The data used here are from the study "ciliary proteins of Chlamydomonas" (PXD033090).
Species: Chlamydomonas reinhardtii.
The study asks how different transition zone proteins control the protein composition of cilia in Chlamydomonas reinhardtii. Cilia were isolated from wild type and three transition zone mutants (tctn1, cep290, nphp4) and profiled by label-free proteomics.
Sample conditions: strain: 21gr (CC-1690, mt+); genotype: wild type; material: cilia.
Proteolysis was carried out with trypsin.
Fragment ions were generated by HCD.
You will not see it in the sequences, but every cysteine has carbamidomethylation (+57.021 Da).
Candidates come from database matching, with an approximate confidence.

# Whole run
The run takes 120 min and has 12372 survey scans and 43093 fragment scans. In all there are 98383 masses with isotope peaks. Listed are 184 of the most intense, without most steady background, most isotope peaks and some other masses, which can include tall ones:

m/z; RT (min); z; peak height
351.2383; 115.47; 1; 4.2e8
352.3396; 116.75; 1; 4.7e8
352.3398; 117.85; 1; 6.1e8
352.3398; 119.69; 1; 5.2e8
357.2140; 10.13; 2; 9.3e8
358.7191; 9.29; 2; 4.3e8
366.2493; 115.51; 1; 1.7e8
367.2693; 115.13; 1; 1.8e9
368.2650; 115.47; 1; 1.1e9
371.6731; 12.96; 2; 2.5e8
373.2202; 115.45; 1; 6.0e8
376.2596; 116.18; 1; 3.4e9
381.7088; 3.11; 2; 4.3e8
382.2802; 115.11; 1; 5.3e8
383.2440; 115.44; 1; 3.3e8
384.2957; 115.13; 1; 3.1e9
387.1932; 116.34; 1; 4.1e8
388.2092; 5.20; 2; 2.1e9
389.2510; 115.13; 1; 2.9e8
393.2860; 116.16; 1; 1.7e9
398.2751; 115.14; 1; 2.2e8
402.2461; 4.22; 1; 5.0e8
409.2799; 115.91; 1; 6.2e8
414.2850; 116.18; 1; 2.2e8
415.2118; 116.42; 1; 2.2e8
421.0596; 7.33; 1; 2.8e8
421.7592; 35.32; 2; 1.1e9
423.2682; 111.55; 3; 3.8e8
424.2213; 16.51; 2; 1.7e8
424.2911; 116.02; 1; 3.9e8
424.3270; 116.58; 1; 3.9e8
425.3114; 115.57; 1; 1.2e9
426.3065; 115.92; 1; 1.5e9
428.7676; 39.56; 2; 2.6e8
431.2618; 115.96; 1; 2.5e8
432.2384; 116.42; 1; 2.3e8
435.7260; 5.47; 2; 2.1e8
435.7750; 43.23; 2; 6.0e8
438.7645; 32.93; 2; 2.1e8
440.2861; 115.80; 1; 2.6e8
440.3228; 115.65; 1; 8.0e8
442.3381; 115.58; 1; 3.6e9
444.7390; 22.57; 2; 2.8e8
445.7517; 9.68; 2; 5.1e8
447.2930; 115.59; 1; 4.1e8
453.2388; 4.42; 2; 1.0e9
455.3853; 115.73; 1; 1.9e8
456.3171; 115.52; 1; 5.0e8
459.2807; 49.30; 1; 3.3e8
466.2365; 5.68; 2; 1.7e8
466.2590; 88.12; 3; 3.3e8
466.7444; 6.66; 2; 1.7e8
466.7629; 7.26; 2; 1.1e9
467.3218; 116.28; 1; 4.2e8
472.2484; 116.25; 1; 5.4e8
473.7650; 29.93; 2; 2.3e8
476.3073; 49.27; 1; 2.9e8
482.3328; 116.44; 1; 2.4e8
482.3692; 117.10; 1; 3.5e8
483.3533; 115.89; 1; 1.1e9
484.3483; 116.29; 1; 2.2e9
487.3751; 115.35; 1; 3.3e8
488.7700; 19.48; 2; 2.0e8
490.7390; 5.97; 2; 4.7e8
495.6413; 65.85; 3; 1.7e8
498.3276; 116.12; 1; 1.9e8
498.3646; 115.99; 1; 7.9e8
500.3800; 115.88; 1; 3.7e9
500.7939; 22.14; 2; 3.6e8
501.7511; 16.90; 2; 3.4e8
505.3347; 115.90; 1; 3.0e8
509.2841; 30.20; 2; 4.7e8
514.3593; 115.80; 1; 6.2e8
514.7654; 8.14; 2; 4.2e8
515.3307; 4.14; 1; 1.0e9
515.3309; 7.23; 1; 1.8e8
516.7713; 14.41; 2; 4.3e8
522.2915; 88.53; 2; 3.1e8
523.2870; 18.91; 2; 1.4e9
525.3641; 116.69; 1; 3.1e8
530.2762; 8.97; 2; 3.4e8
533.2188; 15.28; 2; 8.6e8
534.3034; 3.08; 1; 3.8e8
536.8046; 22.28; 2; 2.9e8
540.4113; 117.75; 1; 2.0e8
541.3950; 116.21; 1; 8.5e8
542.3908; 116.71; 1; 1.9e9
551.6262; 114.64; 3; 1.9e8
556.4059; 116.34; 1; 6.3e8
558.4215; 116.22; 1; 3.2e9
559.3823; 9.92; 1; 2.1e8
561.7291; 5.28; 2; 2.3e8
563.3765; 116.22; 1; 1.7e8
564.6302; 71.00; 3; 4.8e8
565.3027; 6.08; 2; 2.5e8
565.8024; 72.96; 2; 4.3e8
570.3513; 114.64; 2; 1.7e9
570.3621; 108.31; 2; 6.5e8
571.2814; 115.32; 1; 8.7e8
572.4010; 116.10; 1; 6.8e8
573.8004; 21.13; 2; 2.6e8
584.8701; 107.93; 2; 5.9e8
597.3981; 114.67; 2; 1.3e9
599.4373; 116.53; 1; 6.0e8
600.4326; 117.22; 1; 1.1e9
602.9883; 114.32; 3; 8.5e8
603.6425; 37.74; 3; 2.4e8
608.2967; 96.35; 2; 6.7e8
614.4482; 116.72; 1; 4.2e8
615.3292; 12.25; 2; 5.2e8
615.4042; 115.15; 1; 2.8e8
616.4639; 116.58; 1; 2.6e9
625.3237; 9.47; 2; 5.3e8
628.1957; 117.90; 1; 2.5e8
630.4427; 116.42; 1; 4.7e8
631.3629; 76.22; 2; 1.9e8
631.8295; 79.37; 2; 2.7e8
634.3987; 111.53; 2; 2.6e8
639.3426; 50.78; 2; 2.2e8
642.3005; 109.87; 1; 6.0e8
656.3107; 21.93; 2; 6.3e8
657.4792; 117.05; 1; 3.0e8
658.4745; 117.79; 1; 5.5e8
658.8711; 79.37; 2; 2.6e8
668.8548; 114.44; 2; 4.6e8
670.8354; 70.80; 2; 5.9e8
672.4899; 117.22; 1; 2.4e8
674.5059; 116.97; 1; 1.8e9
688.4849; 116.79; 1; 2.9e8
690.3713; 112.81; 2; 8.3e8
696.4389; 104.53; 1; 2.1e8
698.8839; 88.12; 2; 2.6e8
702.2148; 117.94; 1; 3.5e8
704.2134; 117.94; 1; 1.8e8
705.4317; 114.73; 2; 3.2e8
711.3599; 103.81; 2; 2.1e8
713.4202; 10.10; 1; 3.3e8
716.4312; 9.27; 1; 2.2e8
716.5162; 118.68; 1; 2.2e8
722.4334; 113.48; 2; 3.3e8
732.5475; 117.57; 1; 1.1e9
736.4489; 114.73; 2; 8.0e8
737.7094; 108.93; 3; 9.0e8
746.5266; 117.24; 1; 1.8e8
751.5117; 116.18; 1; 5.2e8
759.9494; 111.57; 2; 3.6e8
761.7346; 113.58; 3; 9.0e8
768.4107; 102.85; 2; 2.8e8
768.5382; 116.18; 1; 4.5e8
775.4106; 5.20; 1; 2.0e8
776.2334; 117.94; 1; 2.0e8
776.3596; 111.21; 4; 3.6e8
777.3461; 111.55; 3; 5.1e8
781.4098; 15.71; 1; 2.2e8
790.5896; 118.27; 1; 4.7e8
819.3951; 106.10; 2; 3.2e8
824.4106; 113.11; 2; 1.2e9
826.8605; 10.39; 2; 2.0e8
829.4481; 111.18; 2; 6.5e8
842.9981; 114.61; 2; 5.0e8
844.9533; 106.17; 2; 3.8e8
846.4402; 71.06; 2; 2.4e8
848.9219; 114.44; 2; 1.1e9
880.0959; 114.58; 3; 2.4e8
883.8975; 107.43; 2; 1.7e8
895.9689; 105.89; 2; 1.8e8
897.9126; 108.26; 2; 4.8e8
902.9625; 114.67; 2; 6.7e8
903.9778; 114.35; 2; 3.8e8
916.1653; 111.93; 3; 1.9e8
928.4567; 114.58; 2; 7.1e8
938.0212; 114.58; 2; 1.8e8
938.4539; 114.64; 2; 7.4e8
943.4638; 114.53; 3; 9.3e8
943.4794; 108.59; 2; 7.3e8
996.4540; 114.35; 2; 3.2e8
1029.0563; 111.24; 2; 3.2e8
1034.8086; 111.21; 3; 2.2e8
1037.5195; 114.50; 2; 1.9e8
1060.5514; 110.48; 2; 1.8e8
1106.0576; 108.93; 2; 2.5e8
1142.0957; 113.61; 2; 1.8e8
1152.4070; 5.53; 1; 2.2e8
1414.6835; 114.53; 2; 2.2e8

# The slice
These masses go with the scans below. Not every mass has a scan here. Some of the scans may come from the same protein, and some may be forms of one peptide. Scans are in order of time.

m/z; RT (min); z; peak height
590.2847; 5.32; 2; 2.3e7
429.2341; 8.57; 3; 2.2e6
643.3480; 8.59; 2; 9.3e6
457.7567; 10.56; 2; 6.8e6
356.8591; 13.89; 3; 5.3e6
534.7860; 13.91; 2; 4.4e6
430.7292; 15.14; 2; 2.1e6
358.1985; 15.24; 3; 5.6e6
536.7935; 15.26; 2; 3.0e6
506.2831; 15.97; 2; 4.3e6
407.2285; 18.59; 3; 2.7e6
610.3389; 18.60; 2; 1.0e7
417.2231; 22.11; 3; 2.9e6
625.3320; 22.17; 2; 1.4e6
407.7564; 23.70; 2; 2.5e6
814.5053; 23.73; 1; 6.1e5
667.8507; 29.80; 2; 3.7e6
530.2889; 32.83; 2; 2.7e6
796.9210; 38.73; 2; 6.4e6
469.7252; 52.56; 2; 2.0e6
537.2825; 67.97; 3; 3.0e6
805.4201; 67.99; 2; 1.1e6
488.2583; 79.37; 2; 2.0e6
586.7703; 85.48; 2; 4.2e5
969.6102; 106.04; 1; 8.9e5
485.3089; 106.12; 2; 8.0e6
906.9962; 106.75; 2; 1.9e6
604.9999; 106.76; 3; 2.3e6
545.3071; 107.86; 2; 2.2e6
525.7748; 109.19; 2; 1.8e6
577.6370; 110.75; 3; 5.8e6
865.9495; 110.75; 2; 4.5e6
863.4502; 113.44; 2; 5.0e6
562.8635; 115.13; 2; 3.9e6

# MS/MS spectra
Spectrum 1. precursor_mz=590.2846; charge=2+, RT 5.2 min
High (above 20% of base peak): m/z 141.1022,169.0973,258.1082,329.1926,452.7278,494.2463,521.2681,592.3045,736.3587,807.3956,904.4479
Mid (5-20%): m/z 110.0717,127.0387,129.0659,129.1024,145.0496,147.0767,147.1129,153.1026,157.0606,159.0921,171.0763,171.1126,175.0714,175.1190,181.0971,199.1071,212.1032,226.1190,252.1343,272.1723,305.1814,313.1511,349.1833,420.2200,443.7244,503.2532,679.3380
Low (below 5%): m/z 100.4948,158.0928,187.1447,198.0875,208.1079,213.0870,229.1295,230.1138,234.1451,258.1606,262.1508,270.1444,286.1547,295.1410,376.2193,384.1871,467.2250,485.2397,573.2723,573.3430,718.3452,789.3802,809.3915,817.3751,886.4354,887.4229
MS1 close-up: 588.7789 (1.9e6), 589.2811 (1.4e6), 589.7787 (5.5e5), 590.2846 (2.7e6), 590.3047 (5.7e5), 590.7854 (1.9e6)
Fragment matches:
y1 +R: 175.1190
y2 +S: 262.1508
y3 +S: 349.1833
y4 +A: 420.2200
y5 +T: 521.2681
y6 +A: 592.3045
y7 +S: 679.3380
y8 +G: 736.3587
y9 +A: 807.3956
y10 +P: 904.4479
y10++: 452.7278
y11++ +T: 503.2532
b2 +SS: 175.0714
y1-NH3: 158.0928
y8-H2O: 718.3452
y9-H2O: 789.3802
y10-H2O: 886.4354
y10-NH3: 887.4229
y10-H2O++: 443.7244
y11-H2O++: 494.2463
b2-H2O: 157.0606
b3-H2O: 258.1082
a2: 147.0767
int. AG: 129.0659
int. PA-CO: 141.1022
int. PA: 169.0973
int. TP-CO: 171.1126
int. TP-H2O: 181.0971
int. TP: 199.1071
int. PAG: 226.1190
int. TPA-H2O: 252.1343
int. TPA: 270.1444
int. PAGS: 313.1511
int. PAGSA: 384.1871
ID: SSTPAGSATASSR (99%)
From: Flagellar-associated protein 172 (FAP172, A0A0A1GYE8)

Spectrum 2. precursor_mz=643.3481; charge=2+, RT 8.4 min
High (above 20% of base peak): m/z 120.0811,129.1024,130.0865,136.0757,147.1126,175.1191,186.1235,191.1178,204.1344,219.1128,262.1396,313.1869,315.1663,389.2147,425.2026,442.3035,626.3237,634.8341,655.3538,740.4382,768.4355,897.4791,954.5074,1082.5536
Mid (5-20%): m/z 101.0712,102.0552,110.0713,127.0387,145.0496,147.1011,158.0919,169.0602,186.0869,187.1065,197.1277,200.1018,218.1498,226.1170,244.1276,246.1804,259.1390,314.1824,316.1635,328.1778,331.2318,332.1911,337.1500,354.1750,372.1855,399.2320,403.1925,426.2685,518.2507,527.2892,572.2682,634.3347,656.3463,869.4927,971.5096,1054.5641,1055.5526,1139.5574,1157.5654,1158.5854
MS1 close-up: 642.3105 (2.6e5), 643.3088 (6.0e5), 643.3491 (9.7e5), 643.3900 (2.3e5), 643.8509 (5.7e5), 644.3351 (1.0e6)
Fragment matches:
y1 +K: 147.1126
y2 +G: 204.1344
y3 +Q: 332.1911
y4 +G: 389.2147
y5 +E: 518.2507
b3 +RLE: 399.2320
b4 +Q: 527.2892
b5 +Q: 655.3538
b5++: 328.1778
b6 +L: 768.4355
b7 +E: 897.4791
b8 +G: 954.5074
b9 +Q: 1082.5536
y1-H2O: 129.1024
y1-NH3: 130.0865
y2-H2O: 186.1235
y2-NH3: 187.1065
y3-H2O: 314.1824
y3-NH3: 315.1663
y4-NH3: 372.1855
a6: 740.4382
a9: 1054.5641
prec-H2O++: 634.3347
prec-NH3++: 634.8341
imm(Q): 101.0712
imm(E): 102.0552
ID: RLEQQLEGQGK (99%)
From: Flagellar-associated protein 172 (FAP172, A0A0A1GYE8)

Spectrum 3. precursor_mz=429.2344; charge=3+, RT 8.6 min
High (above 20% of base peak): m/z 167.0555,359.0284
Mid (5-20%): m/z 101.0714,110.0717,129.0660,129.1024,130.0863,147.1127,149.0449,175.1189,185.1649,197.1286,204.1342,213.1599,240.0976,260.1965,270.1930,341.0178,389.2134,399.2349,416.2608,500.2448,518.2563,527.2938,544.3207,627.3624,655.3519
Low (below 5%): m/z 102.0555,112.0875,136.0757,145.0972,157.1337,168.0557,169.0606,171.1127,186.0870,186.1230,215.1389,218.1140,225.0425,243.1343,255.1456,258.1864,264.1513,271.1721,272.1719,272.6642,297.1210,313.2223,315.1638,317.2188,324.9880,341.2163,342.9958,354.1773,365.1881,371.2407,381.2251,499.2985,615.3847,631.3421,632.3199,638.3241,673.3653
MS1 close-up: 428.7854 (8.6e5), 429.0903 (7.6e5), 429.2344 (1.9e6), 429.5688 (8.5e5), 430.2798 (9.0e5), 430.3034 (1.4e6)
The same neutral mass as scan 2, in a different charge state and at about the same time. Shared peaks include scan 2's b3, b4, b5, y1, y2, y4 and y5.
Fragment matches:
y1 +K: 147.1127
y2 +G: 204.1342
y4 +GQ: 389.2134
y5 +E: 518.2563
y6 +L: 631.3421
b2 +RL: 270.1930
b3 +E: 399.2349
b4 +Q: 527.2938
b4++: 264.1513
b5 +Q: 655.3519
y1-H2O: 129.1024
y1-NH3: 130.0863
y2-H2O: 186.1230
y3-NH3: 315.1638
y5-H2O: 500.2448
b3-H2O: 381.2251
b4-H2O++: 255.1456
b5-NH3: 638.3241
a3: 371.2407
a4: 499.2985
imm(Q): 101.0714
imm(E): 102.0555
imm(R-NH3): 112.0875
ID: RLEQQLEGQGK (99%)
From: Flagellar-associated protein 172 (FAP172, A0A0A1GYE8)

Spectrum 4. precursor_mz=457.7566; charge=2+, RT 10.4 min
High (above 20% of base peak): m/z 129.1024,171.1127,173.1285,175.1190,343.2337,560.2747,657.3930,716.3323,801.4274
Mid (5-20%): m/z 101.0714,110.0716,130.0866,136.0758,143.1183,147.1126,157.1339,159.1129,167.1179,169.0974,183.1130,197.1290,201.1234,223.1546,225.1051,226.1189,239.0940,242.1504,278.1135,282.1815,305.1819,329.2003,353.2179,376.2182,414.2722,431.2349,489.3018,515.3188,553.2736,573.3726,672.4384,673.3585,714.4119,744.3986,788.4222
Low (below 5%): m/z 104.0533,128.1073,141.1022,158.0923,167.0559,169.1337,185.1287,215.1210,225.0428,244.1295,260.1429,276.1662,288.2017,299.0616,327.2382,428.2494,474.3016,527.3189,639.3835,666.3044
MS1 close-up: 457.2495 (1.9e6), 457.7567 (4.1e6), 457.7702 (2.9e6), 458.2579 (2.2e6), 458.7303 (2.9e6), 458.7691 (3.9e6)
Fragment matches:
y1 +R: 175.1190
y3 +QQ: 431.2349
y4 +E: 560.2747
y5 +L: 673.3585
y6 +A: 744.3986
y7 +G: 801.4274
b2 +LG: 171.1127
b3 +A: 242.1504
y1-NH3: 158.0923
a2: 143.1183
imm(Q): 101.0714
ID: LGALEQQR (99%)
From: Flagellar-associated protein 172 (FAP172, A0A0A1GYE8)

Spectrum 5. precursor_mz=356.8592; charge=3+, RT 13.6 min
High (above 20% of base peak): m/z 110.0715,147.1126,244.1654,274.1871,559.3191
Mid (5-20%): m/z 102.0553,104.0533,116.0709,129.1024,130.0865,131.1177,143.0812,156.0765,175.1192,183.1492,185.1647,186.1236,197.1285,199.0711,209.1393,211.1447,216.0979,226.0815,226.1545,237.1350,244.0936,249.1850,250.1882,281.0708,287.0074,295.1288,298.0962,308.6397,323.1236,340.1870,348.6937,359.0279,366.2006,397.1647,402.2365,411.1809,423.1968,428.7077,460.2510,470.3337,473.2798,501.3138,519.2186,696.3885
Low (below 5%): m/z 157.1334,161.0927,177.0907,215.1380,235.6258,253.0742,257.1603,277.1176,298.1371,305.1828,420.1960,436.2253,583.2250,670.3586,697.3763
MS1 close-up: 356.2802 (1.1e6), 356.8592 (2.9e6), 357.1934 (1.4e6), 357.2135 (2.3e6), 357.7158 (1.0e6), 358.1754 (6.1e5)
Fragment matches:
y1 +R: 175.1192
y2 +V: 274.1871
y4 +AD: 460.2510
y5 +V: 559.3191
y6++ +H: 348.6937
y7++ +C: 428.7077
y2-NH3: 257.1603
y7-NH3++: 420.1960
a2: 185.1647
int. CHV: 397.1647
int. LCH: 411.1809
int. HVAD: 423.1968
imm(H): 110.0715
ID: VLCHVADVR (99%)
From: Flagellar-associated protein 172 (FAP172, A0A0A1GYE8)

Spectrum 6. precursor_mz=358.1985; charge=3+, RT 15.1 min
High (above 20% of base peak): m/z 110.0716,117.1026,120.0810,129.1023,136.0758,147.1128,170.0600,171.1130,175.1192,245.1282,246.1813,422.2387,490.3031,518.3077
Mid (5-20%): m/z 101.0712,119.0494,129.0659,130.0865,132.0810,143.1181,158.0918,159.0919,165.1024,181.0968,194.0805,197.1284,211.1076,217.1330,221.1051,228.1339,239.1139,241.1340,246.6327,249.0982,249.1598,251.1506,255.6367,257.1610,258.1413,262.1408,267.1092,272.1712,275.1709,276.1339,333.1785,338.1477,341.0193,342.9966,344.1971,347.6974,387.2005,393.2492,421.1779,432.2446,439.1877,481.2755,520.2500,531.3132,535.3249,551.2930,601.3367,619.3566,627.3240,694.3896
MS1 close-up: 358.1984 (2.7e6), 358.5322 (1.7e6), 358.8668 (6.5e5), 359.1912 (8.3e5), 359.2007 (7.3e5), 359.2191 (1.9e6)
Fragment matches:
y1 +K: 147.1128
y2 +Q: 275.1709
y3 +F: 422.2387
y4 +L: 535.3249
b3 +AEH: 338.1477
b4 +T: 439.1877
y1-H2O: 129.1023
y1-NH3: 130.0865
y2-H2O: 257.1610
y2-NH3: 258.1413
b4-H2O: 421.1779
b5-H2O: 520.2500
imm(Q): 101.0712
imm(H): 110.0716
imm(F): 120.0810
ID: AEHTVLFQK (98%)
From: Flagellar-associated protein 172 (FAP172, A0A0A1GYE8)

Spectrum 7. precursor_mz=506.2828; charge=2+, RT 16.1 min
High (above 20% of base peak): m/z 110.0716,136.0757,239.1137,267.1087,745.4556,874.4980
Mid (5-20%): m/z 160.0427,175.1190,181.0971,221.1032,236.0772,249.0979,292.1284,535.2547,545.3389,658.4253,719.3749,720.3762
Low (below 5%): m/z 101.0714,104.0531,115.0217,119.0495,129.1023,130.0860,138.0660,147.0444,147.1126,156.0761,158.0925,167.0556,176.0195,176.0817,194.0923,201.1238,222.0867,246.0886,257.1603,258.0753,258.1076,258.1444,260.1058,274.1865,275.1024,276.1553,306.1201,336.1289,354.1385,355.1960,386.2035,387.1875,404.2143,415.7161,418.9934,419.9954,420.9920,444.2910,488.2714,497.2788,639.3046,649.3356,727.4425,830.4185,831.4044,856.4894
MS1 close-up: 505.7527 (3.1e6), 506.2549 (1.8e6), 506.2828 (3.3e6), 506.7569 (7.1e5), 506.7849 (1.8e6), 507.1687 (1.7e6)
Fragment matches:
y1 +R: 175.1190
y2 +V: 274.1865
y4 +AV: 444.2910
y5 +T: 545.3389
y6 +L: 658.4253
y7 +S: 745.4556
y8 +E: 874.4980
b2 +HE: 267.1087
b3 +S: 354.1385
b6 +LTA: 639.3046
y1-NH3: 158.0925
y2-NH3: 257.1603
y7-H2O: 727.4425
y8-H2O: 856.4894
b2-H2O: 249.0979
b3-H2O: 336.1289
b7-H2O: 720.3762
a2: 239.1137
prec-H2O++: 497.2788
int. SL: 201.1238
imm(H): 110.0716
ID: HESLTAVVR (99%)
From: Flagellar-associated protein 172 (FAP172, A0A0A1GYE8)

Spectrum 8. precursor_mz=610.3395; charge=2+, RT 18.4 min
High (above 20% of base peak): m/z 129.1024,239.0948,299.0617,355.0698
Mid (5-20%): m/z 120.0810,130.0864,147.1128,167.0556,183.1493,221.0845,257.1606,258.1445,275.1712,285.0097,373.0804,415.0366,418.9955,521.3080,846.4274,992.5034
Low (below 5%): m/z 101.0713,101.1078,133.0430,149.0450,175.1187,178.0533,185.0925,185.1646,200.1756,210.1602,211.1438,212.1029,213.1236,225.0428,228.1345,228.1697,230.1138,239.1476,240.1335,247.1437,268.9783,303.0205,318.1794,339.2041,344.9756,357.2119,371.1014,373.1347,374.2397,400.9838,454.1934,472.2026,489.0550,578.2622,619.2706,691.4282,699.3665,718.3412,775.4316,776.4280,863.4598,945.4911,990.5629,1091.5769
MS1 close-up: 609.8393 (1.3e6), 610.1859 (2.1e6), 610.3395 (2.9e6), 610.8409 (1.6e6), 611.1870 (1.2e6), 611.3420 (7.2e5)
Fragment matches:
y1 +K: 147.1128
y2 +Q: 275.1712
y3 +V: 374.2397
y4 +F: 521.3080
y8: 863.4598
y9 +E: 992.5034
y10 +V: 1091.5769
b2 +KV: 228.1697
b3 +E: 357.2119
b7: 699.3665
b8 +F: 846.4274
y1-H2O: 129.1024
y1-NH3: 130.0864
y2-H2O: 257.1606
y2-NH3: 258.1445
b2-H2O: 210.1602
b2-NH3: 211.1438
b3-H2O: 339.2041
a1: 101.1078
a2: 200.1756
int. AVF: 318.1794
int. EGDA: 373.1347
imm(Q): 101.0713
imm(F): 120.0810
ID: KVEGDAVFVQK (99%)
From: Flagellar-associated protein 172 (FAP172, A0A0A1GYE8)

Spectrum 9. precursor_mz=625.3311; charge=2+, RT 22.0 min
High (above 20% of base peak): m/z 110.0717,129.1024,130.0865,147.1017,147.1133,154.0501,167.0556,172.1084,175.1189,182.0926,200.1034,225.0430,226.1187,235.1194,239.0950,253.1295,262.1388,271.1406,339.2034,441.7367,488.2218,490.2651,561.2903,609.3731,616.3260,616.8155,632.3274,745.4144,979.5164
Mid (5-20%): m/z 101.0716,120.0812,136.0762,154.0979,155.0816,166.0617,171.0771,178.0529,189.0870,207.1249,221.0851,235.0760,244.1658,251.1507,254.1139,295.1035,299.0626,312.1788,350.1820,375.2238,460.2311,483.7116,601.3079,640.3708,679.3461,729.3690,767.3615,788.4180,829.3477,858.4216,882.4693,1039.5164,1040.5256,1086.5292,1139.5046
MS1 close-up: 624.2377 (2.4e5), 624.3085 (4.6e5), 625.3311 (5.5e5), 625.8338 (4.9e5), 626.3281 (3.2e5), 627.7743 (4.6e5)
Fragment matches:
y1 +K: 147.1133
y2 +D: 262.1388
y3 +L: 375.2238
y5 +GE: 561.2903
y6 +A: 632.3274
y7 +L: 745.4144
y8 +H: 882.4693
y8++: 441.7367
y9 +P: 979.5164
y9++: 490.2651
b2 +QA: 200.1034
b3 +A: 271.1406
y1-H2O: 129.1024
y1-NH3: 130.0865
b2-H2O: 182.0926
b3-H2O: 253.1295
b3-NH3: 254.1139
b4-H2O: 350.1820
b5-NH3: 488.2218
b6-NH3: 601.3079
b8-NH3: 729.3690
b9-NH3: 858.4216
b11-NH3: 1086.5292
a1: 101.0716
a2: 172.1084
prec-H2O++: 616.3260
prec-NH3++: 616.8155
int. PH-CO: 207.1249
int. PH: 235.1194
int. HL: 251.1507
imm(H): 110.0717
ID: QAAPHLAGELDK (99%)
From: Flagellar-associated protein 172 (FAP172, A0A0A1GYE8)

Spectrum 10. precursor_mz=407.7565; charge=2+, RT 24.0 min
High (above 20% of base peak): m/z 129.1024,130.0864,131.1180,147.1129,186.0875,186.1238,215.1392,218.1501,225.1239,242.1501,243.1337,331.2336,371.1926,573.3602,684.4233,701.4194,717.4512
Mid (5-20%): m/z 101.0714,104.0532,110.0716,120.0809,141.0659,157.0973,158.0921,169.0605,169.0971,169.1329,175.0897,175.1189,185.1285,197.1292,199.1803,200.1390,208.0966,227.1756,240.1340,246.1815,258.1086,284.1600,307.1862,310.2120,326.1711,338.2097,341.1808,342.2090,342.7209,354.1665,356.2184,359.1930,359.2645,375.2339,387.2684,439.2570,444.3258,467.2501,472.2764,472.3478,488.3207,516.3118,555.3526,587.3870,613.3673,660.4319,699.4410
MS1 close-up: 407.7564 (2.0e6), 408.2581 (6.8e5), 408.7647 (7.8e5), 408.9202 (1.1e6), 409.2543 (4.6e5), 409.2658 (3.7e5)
Fragment matches:
y1 +K: 147.1129
y2 +A: 218.1501
y3 +L: 331.2336
y5 +EI: 573.3602
y6 +Q: 701.4194
b2 +LQ: 242.1501
b3 +E: 371.1926
y1-H2O: 129.1024
y1-NH3: 130.0864
y2-H2O: 200.1390
y5-H2O: 555.3526
y6-H2O++: 342.2090
b2-NH3: 225.1239
b3-NH3: 354.1665
b4-NH3: 467.2501
int. EIL-H2O: 338.2097
int. EIL: 356.2184
imm(Q): 101.0714
ID: LQEILAK (99%)
From: Flagellar-associated protein 172 (FAP172, A0A0A1GYE8)

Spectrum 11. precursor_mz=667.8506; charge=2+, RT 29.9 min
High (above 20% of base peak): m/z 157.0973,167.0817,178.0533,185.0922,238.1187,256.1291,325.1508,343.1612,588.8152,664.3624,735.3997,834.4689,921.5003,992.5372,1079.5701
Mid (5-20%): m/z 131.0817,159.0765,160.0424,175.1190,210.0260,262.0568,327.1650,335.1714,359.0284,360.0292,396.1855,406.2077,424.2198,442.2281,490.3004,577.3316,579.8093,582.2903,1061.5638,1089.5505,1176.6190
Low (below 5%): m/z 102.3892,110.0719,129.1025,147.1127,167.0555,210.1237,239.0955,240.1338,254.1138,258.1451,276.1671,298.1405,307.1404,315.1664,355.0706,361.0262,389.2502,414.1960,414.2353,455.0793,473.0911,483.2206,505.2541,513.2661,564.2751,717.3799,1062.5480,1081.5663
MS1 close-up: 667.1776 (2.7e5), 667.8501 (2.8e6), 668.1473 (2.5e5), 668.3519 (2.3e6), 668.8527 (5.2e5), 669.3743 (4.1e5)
Fragment matches:
y1 +R: 175.1190
y2 +T: 276.1671
y3 +L: 389.2502
y4 +T: 490.3004
y5 +S: 577.3316
y6 +S: 664.3624
y7 +A: 735.3997
y8 +V: 834.4689
y9 +S: 921.5003
y10 +A: 992.5372
y11 +S: 1079.5701
y12 +P: 1176.6190
y12++: 588.8152
b2 +AS: 159.0765
b3 +P: 256.1291
b4 +S: 343.1612
b5 +A: 414.1960
y11-H2O: 1061.5638
y11-NH3: 1062.5480
y12-H2O++: 579.8093
b3-H2O: 238.1187
b4-H2O: 325.1508
b5-H2O: 396.1855
b6-H2O: 483.2206
b7-H2O: 582.2903
a2: 131.0817
a4: 315.1664
int. SP-CO: 157.0973
int. SP-H2O: 167.0817
int. SP: 185.0922
int. ASV-H2O: 240.1338
int. ASV: 258.1451
int. PSASV: 442.2281
int. PSASVA: 513.2661
ID: ASPSASVASSTLTR (99%)
From: Flagellar-associated protein 172 (FAP172, A0A0A1GYE8)

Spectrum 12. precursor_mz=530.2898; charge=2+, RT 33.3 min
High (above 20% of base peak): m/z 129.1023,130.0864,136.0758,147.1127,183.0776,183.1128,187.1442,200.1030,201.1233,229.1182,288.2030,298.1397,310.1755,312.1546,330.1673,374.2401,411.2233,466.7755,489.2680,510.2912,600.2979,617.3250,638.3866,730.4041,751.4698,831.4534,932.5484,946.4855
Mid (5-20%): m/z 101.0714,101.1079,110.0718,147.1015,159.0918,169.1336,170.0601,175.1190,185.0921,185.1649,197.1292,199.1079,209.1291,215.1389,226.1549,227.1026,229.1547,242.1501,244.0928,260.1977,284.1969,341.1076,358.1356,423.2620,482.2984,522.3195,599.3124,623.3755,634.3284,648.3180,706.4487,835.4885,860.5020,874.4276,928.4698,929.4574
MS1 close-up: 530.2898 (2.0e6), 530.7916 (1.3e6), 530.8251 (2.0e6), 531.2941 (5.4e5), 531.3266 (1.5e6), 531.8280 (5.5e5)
Fragment matches:
y1 +K: 147.1127
y2 +L: 260.1977
y3 +N: 374.2401
y4 +D: 489.2680
y5 +Q: 617.3250
y6 +L: 730.4041
y7 +T: 831.4534
y8 +D: 946.4855
b2 +ID: 229.1182
b3 +T: 330.1673
y1-H2O: 129.1023
y1-NH3: 130.0864
y5-H2O: 599.3124
y5-NH3: 600.2979
y8-H2O: 928.4698
y8-NH3: 929.4574
b3-H2O: 312.1546
a2: 201.1233
int. QDN: 358.1356
imm(Q): 101.0714
imm(K): 101.1079
ID: IDTLQDNLK (99%)
From: Flagellar-associated protein 172 (FAP172, A0A0A1GYE8)
Likely also present: KPEALVLYK (2+, m/z 530.82): b2 226.1549, y2 310.1755, y3 423.2620, b6 638.3866, y6 706.4487, b7 751.4698, y7 835.4885, y8 932.5484

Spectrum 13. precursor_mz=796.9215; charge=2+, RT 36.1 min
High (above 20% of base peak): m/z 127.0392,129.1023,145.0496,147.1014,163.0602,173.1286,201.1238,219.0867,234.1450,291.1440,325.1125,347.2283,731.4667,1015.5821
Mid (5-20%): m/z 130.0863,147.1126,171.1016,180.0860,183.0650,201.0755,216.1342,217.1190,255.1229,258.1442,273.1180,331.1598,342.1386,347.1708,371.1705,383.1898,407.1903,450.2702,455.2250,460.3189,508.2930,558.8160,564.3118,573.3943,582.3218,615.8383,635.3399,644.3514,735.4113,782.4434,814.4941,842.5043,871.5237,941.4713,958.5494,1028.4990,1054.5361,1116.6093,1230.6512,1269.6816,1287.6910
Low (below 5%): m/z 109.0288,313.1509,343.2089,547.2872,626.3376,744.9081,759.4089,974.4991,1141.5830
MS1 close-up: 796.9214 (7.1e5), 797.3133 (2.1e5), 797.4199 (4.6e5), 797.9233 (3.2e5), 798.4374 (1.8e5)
Fragment matches: none
ID: unassigned

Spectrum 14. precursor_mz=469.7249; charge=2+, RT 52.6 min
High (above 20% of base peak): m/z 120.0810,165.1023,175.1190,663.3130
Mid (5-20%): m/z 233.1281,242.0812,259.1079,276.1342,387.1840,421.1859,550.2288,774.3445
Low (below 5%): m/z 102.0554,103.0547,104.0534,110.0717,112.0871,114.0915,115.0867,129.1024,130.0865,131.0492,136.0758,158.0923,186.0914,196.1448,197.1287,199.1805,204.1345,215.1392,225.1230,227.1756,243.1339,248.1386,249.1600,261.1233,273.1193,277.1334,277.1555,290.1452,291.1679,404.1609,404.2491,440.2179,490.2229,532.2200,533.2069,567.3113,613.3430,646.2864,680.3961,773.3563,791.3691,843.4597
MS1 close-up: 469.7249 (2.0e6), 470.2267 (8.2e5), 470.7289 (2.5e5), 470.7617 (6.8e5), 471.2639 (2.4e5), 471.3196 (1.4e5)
Fragment matches:
y1 +R: 175.1190
y2 +D: 290.1452
y3 +M: 421.1859
y4 +E: 550.2288
y5 +L: 663.3130
y6 +Q: 791.3691
b2 +FQ: 276.1342
y1-NH3: 158.0923
y2-NH3: 273.1193
y3-NH3: 404.1609
y4-H2O: 532.2200
y4-NH3: 533.2069
y5-NH3: 646.2864
y6-H2O: 773.3563
y6-NH3: 774.3445
y6-H2O++: 387.1840
b2-NH3: 259.1079
a2: 248.1386
int. LE-CO: 215.1392
int. LE-H2O: 225.1230
int. LE: 243.1339
imm(E): 102.0554
imm(M): 104.0534
imm(R-NH3): 112.0871
imm(F): 120.0810
ID: FQLEMDR (99%)
From: Flagellar-associated protein 172 (FAP172, A0A0A1GYE8)

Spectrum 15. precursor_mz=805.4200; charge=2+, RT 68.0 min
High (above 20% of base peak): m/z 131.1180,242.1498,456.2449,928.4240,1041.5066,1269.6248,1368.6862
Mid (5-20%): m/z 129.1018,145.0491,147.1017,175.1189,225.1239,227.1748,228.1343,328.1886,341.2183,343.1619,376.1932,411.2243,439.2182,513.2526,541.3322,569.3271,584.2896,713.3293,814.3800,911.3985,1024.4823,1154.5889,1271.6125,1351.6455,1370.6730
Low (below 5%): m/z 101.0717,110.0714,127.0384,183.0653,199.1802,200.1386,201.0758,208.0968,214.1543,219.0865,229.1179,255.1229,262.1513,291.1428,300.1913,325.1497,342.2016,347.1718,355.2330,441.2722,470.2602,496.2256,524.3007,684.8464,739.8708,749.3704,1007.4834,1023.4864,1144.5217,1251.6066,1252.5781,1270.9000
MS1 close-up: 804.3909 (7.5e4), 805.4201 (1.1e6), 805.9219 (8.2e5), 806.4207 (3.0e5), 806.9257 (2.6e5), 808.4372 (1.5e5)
Fragment matches:
y1 +R: 175.1189
y2 +S: 262.1513
y3 +N: 376.1932
y4 +H: 513.2526
y5 +A: 584.2896
y6 +E: 713.3293
y7 +T: 814.3800
y8 +N: 928.4240
y9 +L: 1041.5066
y10 +I: 1154.5889
y11 +D: 1269.6248
y12 +V: 1368.6862
y12++: 684.8464
b2 +LQ: 242.1498
b3 +V: 341.2183
b4 +D: 456.2449
b5 +I: 569.3271
y4-NH3: 496.2256
y8-NH3: 911.3985
y9-H2O: 1023.4864
y9-NH3: 1024.4823
y11-H2O: 1251.6066
y13-H2O++: 739.8708
b2-NH3: 225.1239
b4-NH3: 439.2182
a2: 214.1543
a5: 541.3322
int. IL-CO: 199.1802
int. QV-CO: 200.1386
int. IL: 227.1748
int. QV: 228.1343
int. DI: 229.1179
int. VDI: 328.1886
int. DIL: 342.2016
int. QVD: 343.1619
int. VDIL: 441.2722
imm(Q): 101.0717
imm(H): 110.0714
ID: LQVDILNTEAHNSR (99%)
From: Flagellar-associated protein 172 (FAP172, A0A0A1GYE8)

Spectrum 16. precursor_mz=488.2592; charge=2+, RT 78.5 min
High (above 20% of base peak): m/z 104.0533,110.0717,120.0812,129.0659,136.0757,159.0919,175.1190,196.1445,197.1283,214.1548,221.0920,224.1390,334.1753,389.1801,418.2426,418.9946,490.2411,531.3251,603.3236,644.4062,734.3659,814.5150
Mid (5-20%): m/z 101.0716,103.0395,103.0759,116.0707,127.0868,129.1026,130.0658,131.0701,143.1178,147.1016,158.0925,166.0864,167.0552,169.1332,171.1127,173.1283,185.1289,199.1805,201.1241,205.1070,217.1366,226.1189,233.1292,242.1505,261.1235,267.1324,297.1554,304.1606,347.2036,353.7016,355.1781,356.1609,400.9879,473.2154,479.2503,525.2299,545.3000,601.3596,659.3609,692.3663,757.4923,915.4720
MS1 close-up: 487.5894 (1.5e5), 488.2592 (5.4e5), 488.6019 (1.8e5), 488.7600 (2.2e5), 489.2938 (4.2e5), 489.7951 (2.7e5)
Fragment matches:
y1 +R: 175.1190
y2 +E: 304.1606
y3 +W: 490.2411
y4 +L: 603.3236
y5 +M: 734.3659
b2 +QI: 242.1505
y1-NH3: 158.0925
y3-NH3: 473.2154
b2-H2O: 224.1390
b3-H2O: 355.1781
b3-NH3: 356.1609
a1: 101.0716
a2: 214.1548
prec-H2O++: 479.2503
imm(M): 104.0533
imm(W): 159.0919
ID: QIMLWER (99%)
From: Flagellar-associated protein 172 (FAP172, A0A0A1GYE8)

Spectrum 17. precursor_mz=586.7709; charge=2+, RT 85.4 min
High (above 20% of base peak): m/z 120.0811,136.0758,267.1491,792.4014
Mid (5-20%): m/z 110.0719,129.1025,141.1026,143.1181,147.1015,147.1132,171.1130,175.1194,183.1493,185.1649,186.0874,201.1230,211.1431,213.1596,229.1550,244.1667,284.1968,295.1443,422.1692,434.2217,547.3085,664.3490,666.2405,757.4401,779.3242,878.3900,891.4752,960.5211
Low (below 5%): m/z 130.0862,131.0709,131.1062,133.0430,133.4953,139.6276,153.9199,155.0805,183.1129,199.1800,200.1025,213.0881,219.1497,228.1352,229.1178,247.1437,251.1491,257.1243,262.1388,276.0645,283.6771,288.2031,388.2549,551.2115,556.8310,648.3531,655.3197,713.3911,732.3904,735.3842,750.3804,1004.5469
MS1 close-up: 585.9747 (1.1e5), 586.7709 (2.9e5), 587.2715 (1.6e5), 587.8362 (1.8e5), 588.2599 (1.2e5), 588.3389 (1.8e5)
Fragment matches:
y1 +K: 147.1132
y2 +D: 262.1388
y3 +C: 422.1692
y4 +E: 551.2115
y5 +D: 666.2405
y6 +L: 779.3242
y7 +V: 878.3900
b2 +FF: 295.1443
y1-H2O: 129.1025
y1-NH3: 130.0862
a2: 267.1491
imm(F): 120.0811
imm(C(cam)): 133.0430
ID: FFVLDECDK (99%)
From: RNA helicase (CHLRE_17g719000v5, A8JIJ1)

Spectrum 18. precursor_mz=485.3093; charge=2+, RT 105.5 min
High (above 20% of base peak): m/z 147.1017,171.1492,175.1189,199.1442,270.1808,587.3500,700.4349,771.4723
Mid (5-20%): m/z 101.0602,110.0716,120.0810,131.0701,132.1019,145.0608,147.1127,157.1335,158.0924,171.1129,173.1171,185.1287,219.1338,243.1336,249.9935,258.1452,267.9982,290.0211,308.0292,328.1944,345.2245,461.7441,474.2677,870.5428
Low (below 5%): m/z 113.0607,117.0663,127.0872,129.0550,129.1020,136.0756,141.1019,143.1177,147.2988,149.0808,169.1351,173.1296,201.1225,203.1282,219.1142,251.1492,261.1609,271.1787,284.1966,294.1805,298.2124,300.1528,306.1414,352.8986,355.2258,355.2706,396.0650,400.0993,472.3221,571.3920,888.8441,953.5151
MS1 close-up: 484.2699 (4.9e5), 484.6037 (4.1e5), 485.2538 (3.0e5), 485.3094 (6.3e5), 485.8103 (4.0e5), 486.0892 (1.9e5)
Fragment matches:
y1 +R: 175.1189
y3 +GL: 345.2245
y4 +E: 474.2677
y5 +L: 587.3500
y5++: 294.1805
y6 +L: 700.4349
y7 +A: 771.4723
y8 +V: 870.5428
b2 +VV: 199.1442
b3 +A: 270.1808
y1-NH3: 158.0924
y2-NH3: 271.1787
y3-NH3: 328.1944
a2: 171.1492
int. VA-CO: 143.1177
int. AL-CO: 157.1335
int. VA: 171.1129
int. AL: 185.1287
int. LE: 243.1336
int. VAL: 284.1966
int. ALL: 298.2124
int. LEG: 300.1528
ID: VVALLEGLR (99%)
From: Flagellar-associated protein 172 (FAP172, A0A0A1GYE8)

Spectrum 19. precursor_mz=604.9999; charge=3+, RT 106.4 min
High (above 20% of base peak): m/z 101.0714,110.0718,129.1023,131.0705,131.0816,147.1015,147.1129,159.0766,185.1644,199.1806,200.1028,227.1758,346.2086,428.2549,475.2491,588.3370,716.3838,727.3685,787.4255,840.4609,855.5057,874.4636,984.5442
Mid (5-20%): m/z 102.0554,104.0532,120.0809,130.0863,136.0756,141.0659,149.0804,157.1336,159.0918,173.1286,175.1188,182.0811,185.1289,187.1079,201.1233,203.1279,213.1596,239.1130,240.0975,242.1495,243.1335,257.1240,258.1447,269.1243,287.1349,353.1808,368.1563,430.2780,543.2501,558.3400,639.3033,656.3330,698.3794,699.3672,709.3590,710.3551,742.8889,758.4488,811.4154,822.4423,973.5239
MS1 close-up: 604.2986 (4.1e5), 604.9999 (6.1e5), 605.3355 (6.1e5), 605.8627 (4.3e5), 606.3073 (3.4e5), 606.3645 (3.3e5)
Fragment matches:
y1 +K: 147.1129
y3 +AQ: 346.2086
y4 +E: 475.2491
y5 +L: 588.3370
y6 +Q: 716.3838
y7 +A: 787.4255
y8 +S: 874.4636
y9 +V: 973.5239
b2 +GT: 159.0766
b3 +Q: 287.1349
b5 +QQ: 543.2501
b6 +L: 656.3330
b7 +A: 727.3685
b8 +L: 840.4609
y1-H2O: 129.1023
y1-NH3: 130.0863
y2-NH3: 258.1447
y6-H2O: 698.3794
y6-NH3: 699.3672
b2-H2O: 141.0659
b3-H2O: 269.1243
b6-NH3: 639.3033
b7-H2O: 709.3590
b7-NH3: 710.3551
b8-H2O: 822.4423
a2: 131.0816
imm(Q): 101.0714
imm(E): 102.0554
ID: GTQQQLALVSAQLEAQK (99%)
From: Flagellar-associated protein 172 (FAP172, A0A0A1GYE8)

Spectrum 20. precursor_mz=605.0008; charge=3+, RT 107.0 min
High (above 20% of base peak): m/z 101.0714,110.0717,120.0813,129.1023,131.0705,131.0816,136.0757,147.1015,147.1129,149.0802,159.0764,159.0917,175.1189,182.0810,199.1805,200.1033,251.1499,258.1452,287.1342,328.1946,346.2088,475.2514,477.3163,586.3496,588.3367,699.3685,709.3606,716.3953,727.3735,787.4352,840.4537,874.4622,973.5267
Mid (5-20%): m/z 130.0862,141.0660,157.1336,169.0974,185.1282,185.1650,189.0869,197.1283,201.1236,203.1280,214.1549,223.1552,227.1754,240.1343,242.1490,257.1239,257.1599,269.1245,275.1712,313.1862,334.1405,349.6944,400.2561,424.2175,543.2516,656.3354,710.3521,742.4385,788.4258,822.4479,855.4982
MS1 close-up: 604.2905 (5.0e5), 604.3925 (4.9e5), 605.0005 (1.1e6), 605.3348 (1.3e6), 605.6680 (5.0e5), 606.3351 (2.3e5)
Same precursor as scan 19. Recurring here: scan 19's y1, y3, y4, y5, y6, y7, y8 and y9.
Fragment matches:
y1 +K: 147.1129
y2 +Q: 275.1712
y3 +A: 346.2088
y4 +E: 475.2514
y5 +L: 588.3367
y6 +Q: 716.3953
y7 +A: 787.4352
y8 +S: 874.4622
y9 +V: 973.5267
b2 +GT: 159.0764
b3 +Q: 287.1342
b5 +QQ: 543.2516
b6 +L: 656.3354
b7 +A: 727.3735
b8 +L: 840.4537
y1-H2O: 129.1023
y1-NH3: 130.0862
y2-H2O: 257.1599
y2-NH3: 258.1452
y6-NH3: 699.3685
y6-H2O++: 349.6944
b2-H2O: 141.0660
b3-H2O: 269.1245
b7-H2O: 709.3606
b7-NH3: 710.3521
b8-H2O: 822.4479
a2: 131.0816
int. LA-CO: 157.1336
int. LA: 185.1282
int. AQ: 200.1033
int. QL-CO: 214.1549
int. QL: 242.1490
int. QQ: 257.1239
int. QLA: 313.1862
imm(Q): 101.0714
ID: GTQQQLALVSAQLEAQK (99%)
From: Flagellar-associated protein 172 (FAP172, A0A0A1GYE8)

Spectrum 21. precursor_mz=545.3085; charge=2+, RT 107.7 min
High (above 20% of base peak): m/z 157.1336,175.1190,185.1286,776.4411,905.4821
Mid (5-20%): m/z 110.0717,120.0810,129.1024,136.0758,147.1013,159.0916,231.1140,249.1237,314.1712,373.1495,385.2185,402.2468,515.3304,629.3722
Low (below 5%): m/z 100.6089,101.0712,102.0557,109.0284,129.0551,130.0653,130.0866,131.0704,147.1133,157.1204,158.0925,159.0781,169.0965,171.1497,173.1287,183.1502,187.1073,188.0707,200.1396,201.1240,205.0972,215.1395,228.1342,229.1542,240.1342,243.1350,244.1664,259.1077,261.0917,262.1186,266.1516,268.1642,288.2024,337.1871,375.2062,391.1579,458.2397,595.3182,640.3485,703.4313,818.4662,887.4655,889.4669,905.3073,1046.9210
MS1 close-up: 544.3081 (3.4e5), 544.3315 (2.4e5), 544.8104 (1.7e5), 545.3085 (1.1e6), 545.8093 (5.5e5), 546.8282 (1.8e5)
Fragment matches:
y1 +R: 175.1190
y2 +I: 288.2024
y3 +N: 402.2468
y4 +I: 515.3304
y5 +N: 629.3722
y6 +F: 776.4411
y7 +E: 905.4821
b2 +AI: 185.1286
b3 +E: 314.1712
y1-NH3: 158.0925
y3-NH3: 385.2185
y7-H2O: 887.4655
a2: 157.1336
int. NI-CO: 200.1396
int. IE-CO: 215.1395
int. NI: 228.1342
int. IE: 243.1350
int. FN: 262.1186
imm(E): 102.0557
imm(F): 120.0810
ID: AIEFNINIR (99%)
From: Flagellar associated protein (CHLRE_03g146587v5, A8J2V7)

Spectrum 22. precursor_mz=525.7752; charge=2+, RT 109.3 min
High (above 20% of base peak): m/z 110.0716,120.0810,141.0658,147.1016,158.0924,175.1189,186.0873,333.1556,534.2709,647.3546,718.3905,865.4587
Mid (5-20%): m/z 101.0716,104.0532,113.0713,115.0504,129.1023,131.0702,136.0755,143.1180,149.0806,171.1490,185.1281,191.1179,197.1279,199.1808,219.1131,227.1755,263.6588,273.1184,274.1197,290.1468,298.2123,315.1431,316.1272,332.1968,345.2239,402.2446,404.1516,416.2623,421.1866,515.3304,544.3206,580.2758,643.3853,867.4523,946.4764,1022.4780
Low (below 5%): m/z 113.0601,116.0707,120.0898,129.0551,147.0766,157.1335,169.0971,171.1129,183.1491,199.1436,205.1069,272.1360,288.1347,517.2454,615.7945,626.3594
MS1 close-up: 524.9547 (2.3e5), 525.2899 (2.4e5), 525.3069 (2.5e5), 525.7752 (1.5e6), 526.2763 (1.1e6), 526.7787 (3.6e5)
Fragment matches:
y1 +R: 175.1189
y2 +D: 290.1468
y3 +M: 421.1866
y4 +L: 534.2709
y5 +L: 647.3546
y6 +A: 718.3905
y7 +F: 865.4587
b2 +NA: 186.0873
b3 +F: 333.1556
y2-H2O: 272.1360
y2-NH3: 273.1184
y4-NH3: 517.2454
b3-H2O: 315.1431
b3-NH3: 316.1272
a2: 158.0924
int. AL-CO: 157.1335
int. AL: 185.1281
int. AF-CO: 191.1179
int. LL-CO: 199.1808
int. AF: 219.1131
int. LL: 227.1755
int. ALL: 298.2123
int. FAL: 332.1968
imm(M): 104.0532
imm(F): 120.0810
ID: NAFALLMDR (99%)
From: Flagellar associated protein (CHLRE_03g146587v5, A8J2V7)

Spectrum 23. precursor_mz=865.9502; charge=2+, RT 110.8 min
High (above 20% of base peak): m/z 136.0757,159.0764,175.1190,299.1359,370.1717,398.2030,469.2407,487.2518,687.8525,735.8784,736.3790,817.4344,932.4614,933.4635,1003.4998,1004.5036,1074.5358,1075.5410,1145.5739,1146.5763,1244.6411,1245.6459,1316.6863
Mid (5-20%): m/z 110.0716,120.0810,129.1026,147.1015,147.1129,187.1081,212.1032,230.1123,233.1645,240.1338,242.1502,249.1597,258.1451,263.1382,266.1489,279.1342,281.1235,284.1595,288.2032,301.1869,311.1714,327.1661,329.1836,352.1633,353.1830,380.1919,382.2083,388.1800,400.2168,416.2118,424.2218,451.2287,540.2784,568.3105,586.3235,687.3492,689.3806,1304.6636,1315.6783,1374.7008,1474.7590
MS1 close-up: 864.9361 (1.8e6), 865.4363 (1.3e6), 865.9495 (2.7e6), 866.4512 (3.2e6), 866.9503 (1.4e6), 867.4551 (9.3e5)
Fragment matches:
y1 +R: 175.1190
y2 +L: 288.2032
y5 +CLQ: 689.3806
y7 +GA: 817.4344
y8 +D: 932.4614
y9 +A: 1003.4998
y10 +A: 1074.5358
y11 +A: 1145.5739
y12 +V: 1244.6411
y13 +A: 1315.6783
b2 +SA: 159.0764
b3 +V: 258.1451
b5 +SA: 416.2118
b6 +A: 487.2518
b7 +V: 586.3235
b3-H2O: 240.1338
b4-H2O: 327.1661
b5-H2O: 398.2030
b6-H2O: 469.2407
b7-H2O: 568.3105
int. SAA-H2O: 212.1032
int. SAA: 230.1123
int. AAV: 242.1502
int. AVSA: 329.1836
y9 M+1: 1004.5036
ID: SAVSAAVAAADGACLQLR (99%)
From: Flagellar-associated protein 172 (FAP172, A0A0A1GYE8)

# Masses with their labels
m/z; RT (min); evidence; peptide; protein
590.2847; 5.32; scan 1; SSTPAGSATASSR; FAP172
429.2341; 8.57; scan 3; RLEQQLEGQGK; FAP172
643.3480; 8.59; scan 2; RLEQQLEGQGK; FAP172
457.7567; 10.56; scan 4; LGALEQQR; FAP172
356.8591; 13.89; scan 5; VLCHVADVR; FAP172
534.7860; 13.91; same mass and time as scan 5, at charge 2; VLCHVADVR; FAP172
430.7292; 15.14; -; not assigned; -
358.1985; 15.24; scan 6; AEHTVLFQK; FAP172
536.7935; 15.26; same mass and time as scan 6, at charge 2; AEHTVLFQK; FAP172
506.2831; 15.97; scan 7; HESLTAVVR; FAP172
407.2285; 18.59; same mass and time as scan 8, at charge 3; KVEGDAVFVQK; FAP172
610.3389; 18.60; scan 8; KVEGDAVFVQK; FAP172
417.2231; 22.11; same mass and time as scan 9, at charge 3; QAAPHLAGELDK; FAP172
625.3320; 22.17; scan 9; QAAPHLAGELDK; FAP172
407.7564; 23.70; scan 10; LQEILAK; FAP172
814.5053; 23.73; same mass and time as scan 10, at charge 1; LQEILAK; FAP172
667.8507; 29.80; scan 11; ASPSASVASSTLTR; FAP172
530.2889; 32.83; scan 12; IDTLQDNLK; FAP172
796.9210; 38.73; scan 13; not assigned; -
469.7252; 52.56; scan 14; FQLEMDR; FAP172
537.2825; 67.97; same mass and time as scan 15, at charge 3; LQVDILNTEAHNSR; FAP172
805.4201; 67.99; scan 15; LQVDILNTEAHNSR; FAP172
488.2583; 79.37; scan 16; QIMLWER; FAP172
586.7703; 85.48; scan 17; FFVLDECDK; RNA helicase (A8JIJ1)
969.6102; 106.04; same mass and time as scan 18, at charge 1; VVALLEGLR; FAP172
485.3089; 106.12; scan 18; VVALLEGLR; FAP172
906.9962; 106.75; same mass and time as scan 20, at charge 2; GTQQQLALVSAQLEAQK; FAP172
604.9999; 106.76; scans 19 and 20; GTQQQLALVSAQLEAQK; FAP172
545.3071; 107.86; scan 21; AIEFNINIR; Flagellar associated protein (A8J2V7)
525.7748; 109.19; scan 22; NAFALLMDR; Flagellar associated protein (A8J2V7)
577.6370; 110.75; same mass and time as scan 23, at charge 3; SAVSAAVAAADGACLQLR; FAP172
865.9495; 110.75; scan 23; SAVSAAVAAADGACLQLR; FAP172
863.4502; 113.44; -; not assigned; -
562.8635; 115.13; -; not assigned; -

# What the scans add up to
- Scans 1, 2, 3, 4, 5, 6, 7, 8, 9, 10, 11, 12, 14, 15, 16, 18, 19, 20 and 23: 17 peptides of Flagellar-associated protein 172 (FAP172, A0A0A1GYE8). These scans cover residues 134-140, 187-212, 292-311, 323-329, 421-434, 548-556, 559-569, 651-657, 729-755, 783-808 and 874-903 of its 904 residues.
- Scans 21 and 22: 2 peptides of Flagellar associated protein (CHLRE_03g146587v5, A8J2V7). These scans cover residues 45-53 and 145-153 of its 183 residues.